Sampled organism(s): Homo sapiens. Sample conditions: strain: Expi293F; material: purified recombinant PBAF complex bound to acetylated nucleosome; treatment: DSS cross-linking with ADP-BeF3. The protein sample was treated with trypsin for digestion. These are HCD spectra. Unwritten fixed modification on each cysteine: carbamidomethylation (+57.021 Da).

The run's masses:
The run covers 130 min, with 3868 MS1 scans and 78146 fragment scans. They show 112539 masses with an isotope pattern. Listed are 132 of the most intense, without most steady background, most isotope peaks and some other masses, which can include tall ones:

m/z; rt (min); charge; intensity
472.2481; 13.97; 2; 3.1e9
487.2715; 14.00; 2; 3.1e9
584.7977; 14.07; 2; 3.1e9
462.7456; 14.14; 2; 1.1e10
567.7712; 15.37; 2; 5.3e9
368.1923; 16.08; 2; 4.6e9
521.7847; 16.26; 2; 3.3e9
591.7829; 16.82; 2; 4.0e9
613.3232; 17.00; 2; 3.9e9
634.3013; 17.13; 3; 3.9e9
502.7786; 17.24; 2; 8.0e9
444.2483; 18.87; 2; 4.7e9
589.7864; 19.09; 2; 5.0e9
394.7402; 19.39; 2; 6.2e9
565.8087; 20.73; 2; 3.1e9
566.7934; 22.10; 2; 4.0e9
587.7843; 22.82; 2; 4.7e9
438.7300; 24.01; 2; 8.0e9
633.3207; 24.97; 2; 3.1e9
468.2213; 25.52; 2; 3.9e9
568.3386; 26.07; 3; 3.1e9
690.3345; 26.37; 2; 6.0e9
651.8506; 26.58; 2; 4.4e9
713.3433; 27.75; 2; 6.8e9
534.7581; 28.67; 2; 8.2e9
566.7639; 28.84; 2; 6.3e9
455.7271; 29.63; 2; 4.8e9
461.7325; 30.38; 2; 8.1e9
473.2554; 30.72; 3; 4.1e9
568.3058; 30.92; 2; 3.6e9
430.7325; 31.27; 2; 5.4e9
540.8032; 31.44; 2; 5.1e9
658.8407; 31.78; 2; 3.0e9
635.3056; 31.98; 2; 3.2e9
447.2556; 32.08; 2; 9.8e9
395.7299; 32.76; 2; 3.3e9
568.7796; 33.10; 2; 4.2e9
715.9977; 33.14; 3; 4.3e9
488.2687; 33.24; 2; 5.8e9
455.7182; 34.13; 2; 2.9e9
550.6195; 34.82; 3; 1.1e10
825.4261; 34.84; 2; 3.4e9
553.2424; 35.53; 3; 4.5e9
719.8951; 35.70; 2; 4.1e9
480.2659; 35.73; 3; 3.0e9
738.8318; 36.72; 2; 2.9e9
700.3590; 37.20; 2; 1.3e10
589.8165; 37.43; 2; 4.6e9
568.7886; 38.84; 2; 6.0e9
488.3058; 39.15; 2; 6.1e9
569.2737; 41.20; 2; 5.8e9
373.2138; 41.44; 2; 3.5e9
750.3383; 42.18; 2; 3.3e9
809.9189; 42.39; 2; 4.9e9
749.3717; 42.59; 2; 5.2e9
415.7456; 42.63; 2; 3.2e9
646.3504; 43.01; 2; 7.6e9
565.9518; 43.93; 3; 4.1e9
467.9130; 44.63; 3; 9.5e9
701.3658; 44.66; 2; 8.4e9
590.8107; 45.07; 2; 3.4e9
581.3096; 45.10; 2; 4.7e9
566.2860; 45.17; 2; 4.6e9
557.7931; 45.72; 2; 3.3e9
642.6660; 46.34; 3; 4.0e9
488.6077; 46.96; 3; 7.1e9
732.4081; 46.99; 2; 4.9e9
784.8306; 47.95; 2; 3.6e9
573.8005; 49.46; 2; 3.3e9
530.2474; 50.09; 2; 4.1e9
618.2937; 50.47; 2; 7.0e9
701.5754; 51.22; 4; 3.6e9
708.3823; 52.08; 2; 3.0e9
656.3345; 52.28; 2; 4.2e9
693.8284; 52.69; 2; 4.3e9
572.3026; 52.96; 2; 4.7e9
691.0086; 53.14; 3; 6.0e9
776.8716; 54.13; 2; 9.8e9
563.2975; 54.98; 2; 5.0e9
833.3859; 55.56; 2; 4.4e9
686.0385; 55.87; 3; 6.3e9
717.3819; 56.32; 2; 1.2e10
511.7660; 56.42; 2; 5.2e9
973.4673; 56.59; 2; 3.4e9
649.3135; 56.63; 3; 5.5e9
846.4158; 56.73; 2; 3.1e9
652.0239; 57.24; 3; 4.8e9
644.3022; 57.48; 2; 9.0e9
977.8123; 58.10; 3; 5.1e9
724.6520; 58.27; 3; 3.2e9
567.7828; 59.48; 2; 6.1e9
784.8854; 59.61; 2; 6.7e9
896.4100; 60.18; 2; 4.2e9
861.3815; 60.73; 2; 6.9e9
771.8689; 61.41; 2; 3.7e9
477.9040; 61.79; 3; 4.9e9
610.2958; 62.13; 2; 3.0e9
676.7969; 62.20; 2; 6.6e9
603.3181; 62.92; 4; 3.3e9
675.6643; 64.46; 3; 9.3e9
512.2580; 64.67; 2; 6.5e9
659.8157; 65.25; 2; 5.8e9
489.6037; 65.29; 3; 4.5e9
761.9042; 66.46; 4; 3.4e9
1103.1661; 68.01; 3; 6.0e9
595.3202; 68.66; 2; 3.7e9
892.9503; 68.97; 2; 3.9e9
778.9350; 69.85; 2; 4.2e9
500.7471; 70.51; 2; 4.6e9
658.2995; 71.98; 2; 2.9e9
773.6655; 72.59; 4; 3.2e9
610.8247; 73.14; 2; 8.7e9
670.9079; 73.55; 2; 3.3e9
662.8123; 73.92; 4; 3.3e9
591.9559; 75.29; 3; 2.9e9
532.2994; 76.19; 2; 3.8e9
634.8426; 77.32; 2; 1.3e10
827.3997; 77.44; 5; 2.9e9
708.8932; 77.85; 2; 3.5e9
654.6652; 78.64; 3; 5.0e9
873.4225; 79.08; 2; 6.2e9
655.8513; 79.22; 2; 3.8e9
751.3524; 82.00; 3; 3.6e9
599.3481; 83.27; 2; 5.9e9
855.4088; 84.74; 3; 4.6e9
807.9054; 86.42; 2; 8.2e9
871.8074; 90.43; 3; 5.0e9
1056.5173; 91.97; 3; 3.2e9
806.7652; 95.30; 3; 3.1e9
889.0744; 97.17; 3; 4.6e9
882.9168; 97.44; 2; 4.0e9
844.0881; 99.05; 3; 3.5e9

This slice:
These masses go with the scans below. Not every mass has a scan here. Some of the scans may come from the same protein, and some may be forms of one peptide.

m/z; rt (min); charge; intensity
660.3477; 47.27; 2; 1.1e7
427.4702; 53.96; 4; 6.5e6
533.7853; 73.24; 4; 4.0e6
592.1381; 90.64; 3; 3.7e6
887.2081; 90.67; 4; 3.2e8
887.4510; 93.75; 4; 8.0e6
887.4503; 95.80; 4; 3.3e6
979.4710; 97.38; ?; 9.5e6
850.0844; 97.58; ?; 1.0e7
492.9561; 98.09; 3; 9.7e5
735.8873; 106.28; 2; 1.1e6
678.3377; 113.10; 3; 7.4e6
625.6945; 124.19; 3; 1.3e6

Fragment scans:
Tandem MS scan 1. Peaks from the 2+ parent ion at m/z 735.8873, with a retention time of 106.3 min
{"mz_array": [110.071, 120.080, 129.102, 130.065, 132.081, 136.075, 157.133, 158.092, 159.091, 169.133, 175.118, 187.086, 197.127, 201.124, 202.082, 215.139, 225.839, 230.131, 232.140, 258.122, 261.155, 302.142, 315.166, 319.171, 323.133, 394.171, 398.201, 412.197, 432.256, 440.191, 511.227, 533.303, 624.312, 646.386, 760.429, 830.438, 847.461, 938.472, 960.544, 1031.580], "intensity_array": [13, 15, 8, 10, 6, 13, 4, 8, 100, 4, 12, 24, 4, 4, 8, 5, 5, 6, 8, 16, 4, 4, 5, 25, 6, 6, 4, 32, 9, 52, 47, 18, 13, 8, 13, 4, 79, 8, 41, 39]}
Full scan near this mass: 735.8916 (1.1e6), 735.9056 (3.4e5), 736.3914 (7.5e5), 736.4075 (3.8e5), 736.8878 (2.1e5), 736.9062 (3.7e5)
Candidate sequences:
- [-18.0106]-EAAWAISNLTISGR, leaning, 75%
- other, doubtful, 25%
Peak identities: 159.091 -> imm(W), 847.461 -> y8, 440.191 -> b4, 511.227 -> b5, 960.544 -> y9, 1031.580 -> y10, 412.197 -> a4, 319.171 -> y3, 533.303 -> y5, 258.122 -> internal AW, 624.312 -> b6, 760.429 -> y7, 175.118 -> y1, 432.256 -> y4, 232.140 -> y2, 646.386 -> y6, 938.472 -> b9, 202.082 -> internal SN, 158.092 -> y1-NH3, 215.139 -> internal LT, 315.166 -> internal ISN, 201.124 -> internal IS, 830.438 -> y8-NH3, 302.142 -> y3-NH3, 197.127 -> internal LT-H2O

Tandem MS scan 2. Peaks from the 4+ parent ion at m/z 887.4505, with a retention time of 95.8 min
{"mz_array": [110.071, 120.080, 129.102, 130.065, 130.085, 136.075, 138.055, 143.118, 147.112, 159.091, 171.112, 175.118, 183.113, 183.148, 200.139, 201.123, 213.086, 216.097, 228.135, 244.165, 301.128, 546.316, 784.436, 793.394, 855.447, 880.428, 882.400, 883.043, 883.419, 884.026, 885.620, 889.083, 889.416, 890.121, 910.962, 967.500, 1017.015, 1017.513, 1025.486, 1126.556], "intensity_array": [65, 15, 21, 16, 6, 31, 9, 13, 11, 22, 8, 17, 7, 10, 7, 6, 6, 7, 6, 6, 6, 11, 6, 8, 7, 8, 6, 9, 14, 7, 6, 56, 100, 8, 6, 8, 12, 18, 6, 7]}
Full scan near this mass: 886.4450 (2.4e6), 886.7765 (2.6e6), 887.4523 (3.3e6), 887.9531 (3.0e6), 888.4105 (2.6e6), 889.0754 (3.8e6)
Candidate sequences:
- AVGNIVTGTDEQTQVVLNCDALSHFPALLTHPK picked at isotope +1, doubtful, 25%
- AVGN[+0.9840]IVTGTDEQTQVVLNCDALSHFPALLTHPK, doubtful, 20%
- other, tentative, 55%
Peak identities for the leading candidate: 110.071 -> imm(H), 129.102 -> y1-H2O, 120.080 -> imm(F), 143.118 -> a2, 147.112 -> y1, 171.112 -> b2, 967.500 -> y17++, 200.139 -> a3, 244.165 -> y2, 228.135 -> b3, 910.962 -> y16++, 130.085 -> y1-NH3

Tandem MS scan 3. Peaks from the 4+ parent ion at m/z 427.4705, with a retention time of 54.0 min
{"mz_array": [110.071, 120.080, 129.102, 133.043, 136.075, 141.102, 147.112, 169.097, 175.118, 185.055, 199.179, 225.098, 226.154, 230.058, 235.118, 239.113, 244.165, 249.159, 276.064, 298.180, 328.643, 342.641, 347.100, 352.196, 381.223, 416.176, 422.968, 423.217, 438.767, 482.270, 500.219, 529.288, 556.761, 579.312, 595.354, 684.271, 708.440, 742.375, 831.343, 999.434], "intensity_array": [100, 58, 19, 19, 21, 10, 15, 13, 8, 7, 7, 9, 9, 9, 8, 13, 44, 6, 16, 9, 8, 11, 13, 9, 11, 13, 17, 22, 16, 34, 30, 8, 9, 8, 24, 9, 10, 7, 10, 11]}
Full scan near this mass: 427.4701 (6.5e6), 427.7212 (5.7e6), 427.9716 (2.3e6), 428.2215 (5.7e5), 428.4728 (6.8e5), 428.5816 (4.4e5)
Candidate sequences:
- CDALSHFPALLTHPK, confident, 99%
Peak identities: 110.071 -> imm(H), 120.080 -> imm(F), 244.165 -> y2, 482.270 -> y4, 500.219 -> b9++, 595.354 -> y5, 423.217 -> precursor-NH3++++, 129.102 -> y1-H2O, 133.043 -> a1, 422.968 -> precursor-H2O++++, 276.064 -> b2, 438.767 -> y8++, 147.112 -> y1, 347.100 -> b3, 169.097 -> internal PA, 239.113 -> internal TH, 416.176 -> b7++, 342.641 -> b6++, 999.434 -> b9, 381.223 -> y3, 141.102 -> internal PA-CO, 708.440 -> y6, 831.343 -> b7, 352.196 -> internal LTH, 225.098 -> internal SH, 226.154 -> y2-H2O, 556.761 -> b10++, 298.180 -> y5++, 684.271 -> b6, 235.118 -> internal HP

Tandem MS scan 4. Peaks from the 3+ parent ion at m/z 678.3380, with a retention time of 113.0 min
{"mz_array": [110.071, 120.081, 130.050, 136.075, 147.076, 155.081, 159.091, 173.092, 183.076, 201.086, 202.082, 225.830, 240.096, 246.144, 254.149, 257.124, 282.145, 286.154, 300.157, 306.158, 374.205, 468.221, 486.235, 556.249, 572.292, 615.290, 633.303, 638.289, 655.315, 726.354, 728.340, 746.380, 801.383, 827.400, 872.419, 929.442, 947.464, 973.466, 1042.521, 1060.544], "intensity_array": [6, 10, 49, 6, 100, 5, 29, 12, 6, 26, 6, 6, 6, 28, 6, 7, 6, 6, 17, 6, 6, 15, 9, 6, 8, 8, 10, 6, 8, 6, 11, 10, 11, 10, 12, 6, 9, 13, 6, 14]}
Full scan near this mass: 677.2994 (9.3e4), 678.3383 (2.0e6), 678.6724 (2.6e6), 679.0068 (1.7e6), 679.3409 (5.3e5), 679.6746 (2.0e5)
Candidate sequences:
- EAVWFLSNITAGNQQQVQ, confident, 99%
Peak identities: 147.076 -> y1, 130.050 -> y1-NH3, 159.091 -> imm(W), 246.144 -> y2, 201.086 -> b2, 300.157 -> b3, 468.221 -> b4-H2O, 1060.544 -> b9, 973.466 -> y9, 872.419 -> y8, 173.092 -> a2, 801.383 -> y7, 746.380 -> b6, 120.081 -> imm(F), 633.303 -> b5, 486.235 -> b4, 947.464 -> b8, 615.290 -> b5-H2O, 257.124 -> internal QQ, 286.154 -> internal VW, 183.076 -> b2-H2O, 929.442 -> b8-H2O, 202.082 -> internal SN, 282.145 -> b3-H2O, 374.205 -> y3

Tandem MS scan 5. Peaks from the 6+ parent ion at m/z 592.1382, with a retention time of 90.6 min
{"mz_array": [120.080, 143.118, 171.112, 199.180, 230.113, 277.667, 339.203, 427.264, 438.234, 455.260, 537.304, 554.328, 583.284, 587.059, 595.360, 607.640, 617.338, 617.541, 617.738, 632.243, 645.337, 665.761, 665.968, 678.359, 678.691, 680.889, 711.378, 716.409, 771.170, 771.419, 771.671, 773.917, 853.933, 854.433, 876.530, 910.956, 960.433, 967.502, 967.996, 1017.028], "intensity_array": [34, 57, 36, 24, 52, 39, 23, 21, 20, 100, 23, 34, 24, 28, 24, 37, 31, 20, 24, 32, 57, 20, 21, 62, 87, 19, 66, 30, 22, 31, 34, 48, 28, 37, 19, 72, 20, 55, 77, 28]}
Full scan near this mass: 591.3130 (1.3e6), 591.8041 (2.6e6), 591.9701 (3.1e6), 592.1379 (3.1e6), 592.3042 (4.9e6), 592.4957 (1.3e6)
Candidate sequences:
- AVGNIVTGTDEQTQVVLNCDALSHFPALLTHPK picked at isotope +2, fairly confident, 90%
Peak identities: 455.260 -> b5, 678.691 -> y18+++ 13C, 967.996 -> y17++ 13C, 910.956 -> y16++, 711.378 -> y19+++, 678.359 -> y18+++, 143.118 -> a2, 645.337 -> y17+++, 967.502 -> y17++, 230.113 -> internal QT, 773.917 -> y14++, 607.640 -> y16+++, 854.433 -> y15++ 13C, 171.112 -> b2, 120.080 -> imm(F), 554.328 -> b6, 716.409 -> y13++, 853.933 -> y15++, 1017.028 -> y18++, 595.360 -> y5, 537.304 -> b6-NH3, 427.264 -> a5, 438.234 -> b5-NH3, 876.530 -> y8, 680.889 -> y12++

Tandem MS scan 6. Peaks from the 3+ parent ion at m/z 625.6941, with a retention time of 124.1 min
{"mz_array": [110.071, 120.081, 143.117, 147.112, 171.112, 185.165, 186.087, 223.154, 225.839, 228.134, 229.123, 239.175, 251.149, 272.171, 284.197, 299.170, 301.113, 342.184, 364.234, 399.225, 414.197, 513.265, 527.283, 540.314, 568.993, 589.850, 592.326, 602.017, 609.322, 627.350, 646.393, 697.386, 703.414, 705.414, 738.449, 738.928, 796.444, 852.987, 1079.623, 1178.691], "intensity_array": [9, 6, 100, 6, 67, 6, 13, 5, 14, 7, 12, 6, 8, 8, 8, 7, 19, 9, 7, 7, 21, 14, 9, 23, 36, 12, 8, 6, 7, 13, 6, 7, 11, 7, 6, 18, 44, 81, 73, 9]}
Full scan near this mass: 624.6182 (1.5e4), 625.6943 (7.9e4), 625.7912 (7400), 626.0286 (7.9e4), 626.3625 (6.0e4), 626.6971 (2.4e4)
Candidate sequences:
- AVIDANLVPMIIHLLDK, confident, 99%
Peak identities: 143.117 -> a2, 852.987 -> y15++, 1079.623 -> y9, 171.112 -> b2, 568.993 -> y15+++, 540.314 -> y9++, 414.197 -> internal IDAN, 301.113 -> internal DAN, 738.928 -> y13++, 186.087 -> internal AN, 589.850 -> y10++, 703.414 -> y12++, 110.071 -> imm(H), 342.184 -> internal PMI, 1178.691 -> y10, 251.149 -> internal IH, 284.197 -> b3, 592.326 -> internal PMIIH, 299.170 -> internal ANL, 705.414 -> internal PMIIHL, 228.134 -> internal NL, 697.386 -> b7, 399.225 -> b4, 364.234 -> internal IIH, 602.017 -> y16+++, 646.393 -> y11++, 738.449 -> y6, 147.112 -> y1, 223.154 -> internal IH-CO

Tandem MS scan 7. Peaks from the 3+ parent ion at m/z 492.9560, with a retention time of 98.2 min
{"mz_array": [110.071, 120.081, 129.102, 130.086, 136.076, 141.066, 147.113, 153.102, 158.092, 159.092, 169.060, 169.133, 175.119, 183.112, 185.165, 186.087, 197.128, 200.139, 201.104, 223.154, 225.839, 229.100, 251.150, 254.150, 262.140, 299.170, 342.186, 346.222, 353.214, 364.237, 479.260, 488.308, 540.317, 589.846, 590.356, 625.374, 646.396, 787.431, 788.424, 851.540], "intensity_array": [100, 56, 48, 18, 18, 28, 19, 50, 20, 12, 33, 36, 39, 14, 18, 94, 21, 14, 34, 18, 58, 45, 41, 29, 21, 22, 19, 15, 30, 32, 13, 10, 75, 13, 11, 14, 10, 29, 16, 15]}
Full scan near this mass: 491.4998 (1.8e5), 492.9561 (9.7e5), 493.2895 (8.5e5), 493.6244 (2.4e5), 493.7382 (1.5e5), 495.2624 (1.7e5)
Relative to scan 6, this peptide measures about 398.21 Da lighter. The peaks in common include scan 6's y1, y9++, y10++ and y11++. Shifted by that mass: that scan's b7 to 299.170 (b3 here).
Candidate sequences:
- ANLVPMIIHLLDK, confident, 99%
Peak identities: 110.071 -> imm(H), 186.087 -> b2, 540.317 -> y9++, 129.102 -> y1-H2O, 169.060 -> b2-NH3, 364.237 -> internal IIH, 299.170 -> b3, 262.140 -> y2, 158.092 -> a2, 147.113 -> y1, 342.186 -> internal PMI, 130.086 -> y1-NH3, 851.540 -> y7, 625.374 -> y5, 479.260 -> internal HLLD, 589.846 -> y10++, 488.308 -> y4, 646.396 -> y11++

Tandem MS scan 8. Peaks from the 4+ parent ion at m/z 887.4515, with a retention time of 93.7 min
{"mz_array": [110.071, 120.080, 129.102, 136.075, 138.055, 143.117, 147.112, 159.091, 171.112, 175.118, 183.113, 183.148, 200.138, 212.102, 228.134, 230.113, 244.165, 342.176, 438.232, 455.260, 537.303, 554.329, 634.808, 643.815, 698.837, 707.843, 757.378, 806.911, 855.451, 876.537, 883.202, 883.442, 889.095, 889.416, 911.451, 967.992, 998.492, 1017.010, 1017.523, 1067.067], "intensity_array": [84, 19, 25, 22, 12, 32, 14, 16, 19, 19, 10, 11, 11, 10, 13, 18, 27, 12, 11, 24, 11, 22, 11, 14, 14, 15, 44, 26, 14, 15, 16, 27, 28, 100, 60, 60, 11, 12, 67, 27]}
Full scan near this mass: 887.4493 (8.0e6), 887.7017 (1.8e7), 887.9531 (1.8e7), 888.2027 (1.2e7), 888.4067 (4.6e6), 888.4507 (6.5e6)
Candidate sequences:
- AVGNIVTGTDEQTQVVLN[+0.9840]CDALSHFPALLTHPK, leaning, 80%
- other, doubtful, 20%
Peak identities: 110.071 -> imm(H), 1017.523 -> y18++, 911.451 -> y16++, 967.992 -> y17++, 143.117 -> a2, 1067.067 -> y19++, 244.165 -> y2, 129.102 -> y1-H2O, 455.260 -> b5, 554.329 -> b6, 120.080 -> imm(F), 171.112 -> b2, 230.113 -> internal QT, 883.202 -> precursor-NH3++++, 147.112 -> y1, 228.134 -> b3, 342.176 -> b4, 200.138 -> a3, 537.303 -> b6-NH3, 438.232 -> b5-NH3, 998.492 -> y27+++, 212.102 -> internal QT-H2O

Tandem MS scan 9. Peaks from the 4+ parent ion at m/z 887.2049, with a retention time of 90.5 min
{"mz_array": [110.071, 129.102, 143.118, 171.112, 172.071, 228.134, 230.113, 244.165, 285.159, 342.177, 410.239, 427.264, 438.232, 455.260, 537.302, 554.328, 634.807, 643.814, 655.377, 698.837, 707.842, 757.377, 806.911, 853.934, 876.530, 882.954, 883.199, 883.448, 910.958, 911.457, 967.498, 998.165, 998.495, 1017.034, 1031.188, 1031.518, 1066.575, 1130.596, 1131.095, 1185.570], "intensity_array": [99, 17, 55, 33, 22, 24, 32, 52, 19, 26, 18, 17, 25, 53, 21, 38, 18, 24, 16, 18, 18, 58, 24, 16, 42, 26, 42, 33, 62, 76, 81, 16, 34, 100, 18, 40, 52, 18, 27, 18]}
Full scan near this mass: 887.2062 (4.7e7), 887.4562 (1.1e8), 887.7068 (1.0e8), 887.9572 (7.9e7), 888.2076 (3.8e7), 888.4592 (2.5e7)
Candidate sequences:
- AVGNIVTGTDEQTQVVLNCDALSHFPALLTHPK, fairly confident, 90%
Peak identities: 1017.034 -> y18++, 110.071 -> imm(H), 967.498 -> y17++, 911.457 -> y16++ 13C, 910.958 -> y16++, 143.118 -> a2, 455.260 -> b5, 1066.575 -> y19++, 244.165 -> y2, 883.199 -> precursor-NH3++++ 13C, 876.530 -> y8, 1031.518 -> y28+++ 13C, 554.328 -> b6, 998.495 -> y27+++ 13C, 171.112 -> b2, 883.448 -> precursor-NH3++++ 13C2, 230.113 -> internal QT, 1131.095 -> y20++ 13C, 342.177 -> b4, 882.954 -> precursor-NH3++++, 438.232 -> b5-NH3, 228.134 -> b3, 172.071 -> internal GN, 537.302 -> b6-NH3, 1185.570 -> b12, 1031.188 -> y28+++, 1130.596 -> y20++, 427.264 -> a5, 129.102 -> y1-H2O, 853.934 -> y15++, 998.165 -> y27+++, 655.377 -> b7

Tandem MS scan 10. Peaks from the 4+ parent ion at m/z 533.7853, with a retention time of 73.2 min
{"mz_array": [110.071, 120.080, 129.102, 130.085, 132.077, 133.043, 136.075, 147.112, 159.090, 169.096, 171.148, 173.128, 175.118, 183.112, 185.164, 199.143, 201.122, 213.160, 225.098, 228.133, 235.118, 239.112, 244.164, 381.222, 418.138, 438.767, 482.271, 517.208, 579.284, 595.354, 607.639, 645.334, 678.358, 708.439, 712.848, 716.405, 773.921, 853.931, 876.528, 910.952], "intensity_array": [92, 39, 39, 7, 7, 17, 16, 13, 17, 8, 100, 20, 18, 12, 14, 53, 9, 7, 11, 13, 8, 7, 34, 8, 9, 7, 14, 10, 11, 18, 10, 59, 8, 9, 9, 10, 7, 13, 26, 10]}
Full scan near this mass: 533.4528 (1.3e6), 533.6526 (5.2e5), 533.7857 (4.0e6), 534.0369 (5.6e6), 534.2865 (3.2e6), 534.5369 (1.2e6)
Against scan 3, this peptide measures about 425.26 Da heavier. The peaks in common include that scan's y1, y2, y3, y4, y5, y6 and y8++. Moved by the same mass, divided by the ion's charge: that scan's b9++ to 712.848 (b13++ here).
Candidate sequences:
- VVLNCDALSHFPALLTHPK, confident, 99%
Peak identities: 171.148 -> a2, 110.071 -> imm(H), 645.334 -> y17+++, 199.143 -> b2, 129.102 -> y1-H2O, 120.080 -> imm(F), 244.164 -> y2, 876.528 -> y8, 173.128 -> internal LS-CO, 595.354 -> y5, 133.043 -> imm(C(cam)), 482.271 -> y4, 185.164 -> internal VL-CO, 228.133 -> internal LN, 853.931 -> y15++, 147.112 -> y1, 183.112 -> internal LS-H2O, 225.098 -> internal SH, 607.639 -> y16+++, 716.405 -> y13++, 910.952 -> y16++, 708.439 -> y6, 201.122 -> internal LS, 712.848 -> b13++, 678.358 -> y18+++, 381.222 -> y3, 169.096 -> internal PA, 235.118 -> internal HP, 239.112 -> internal TH, 773.921 -> y14++, 130.085 -> y1-NH3, 213.160 -> internal VL, 438.767 -> y8++

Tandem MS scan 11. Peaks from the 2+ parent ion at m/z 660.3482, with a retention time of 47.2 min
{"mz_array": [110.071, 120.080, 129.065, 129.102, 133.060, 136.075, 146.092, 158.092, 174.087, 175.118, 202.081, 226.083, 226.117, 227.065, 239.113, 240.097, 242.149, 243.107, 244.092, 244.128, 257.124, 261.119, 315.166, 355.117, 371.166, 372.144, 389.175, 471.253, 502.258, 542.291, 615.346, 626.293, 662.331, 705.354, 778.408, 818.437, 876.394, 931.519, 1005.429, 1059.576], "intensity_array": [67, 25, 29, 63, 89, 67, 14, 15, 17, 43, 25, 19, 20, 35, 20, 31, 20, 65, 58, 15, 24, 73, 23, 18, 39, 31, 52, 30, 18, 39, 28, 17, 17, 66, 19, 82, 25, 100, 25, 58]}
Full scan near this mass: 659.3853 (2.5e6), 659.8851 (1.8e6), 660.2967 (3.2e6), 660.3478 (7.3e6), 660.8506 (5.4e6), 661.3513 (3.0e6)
Candidate sequences:
- KDQVAYLIQQN, confident, 99%
Peak identities: 931.519 -> b8, 133.060 -> y1, 818.437 -> b7, 261.119 -> y2, 136.075 -> imm(Y), 705.354 -> b6, 243.107 -> y2-H2O, 244.092 -> y2-NH3, 1059.576 -> b9, 389.175 -> y3, 371.166 -> y3-H2O, 542.291 -> b5, 471.253 -> b4, 615.346 -> y5, 257.124 -> internal QQ, 226.117 -> b2-H2O, 242.149 -> internal IQ, 778.408 -> y6, 502.258 -> y4, 244.128 -> b2

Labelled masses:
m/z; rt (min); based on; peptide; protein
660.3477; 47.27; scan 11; KDQVAYLIQQN; KPNA4
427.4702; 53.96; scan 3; CDALSHFPALLTHPK; KPNA4
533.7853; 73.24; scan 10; VVLNCDALSHFPALLTHPK; KPNA4
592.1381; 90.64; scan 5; AVGNIVTGTDEQTQVVLNCDALSHFPALLTHPK picked at isotope +2; KPNA4
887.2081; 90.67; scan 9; AVGNIVTGTDEQTQVVLNCDALSHFPALLTHPK; KPNA4
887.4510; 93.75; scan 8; AVGNIVTGTDEQTQVVLN[+0.9840]CDALSHFPALLTHPK (uncertain); KPNA4, if the peptide is right
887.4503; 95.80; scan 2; AVGNIVTGTDEQTQVVLNCDALSHFPALLTHPK picked at isotope +1 (only a guess); KPNA4, if the peptide is right
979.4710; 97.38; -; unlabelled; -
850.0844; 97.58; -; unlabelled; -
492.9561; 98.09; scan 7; ANLVPMIIHLLDK; KPNA4
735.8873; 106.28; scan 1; [-18.0106]-EAAWAISNLTISGR (uncertain); KPNA4 (or a close relative), if the peptide is right
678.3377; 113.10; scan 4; EAVWFLSNITAGNQQQVQ; KPNA4 (or a close relative)
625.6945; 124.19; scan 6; AVIDANLVPMIIHLLDK; KPNA4

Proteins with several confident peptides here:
- Scans 3, 4, 5, 6, 7, 9, 10 and 11: 7 peptides of Importin subunit alpha-3 (KPNA4, O00629). These scans cover residues 307-339, 345-379 and 401-411 of its 521 residues. 1 of the peptides could also come from a close relative. Scans 1, 2 and 8 may belong here too.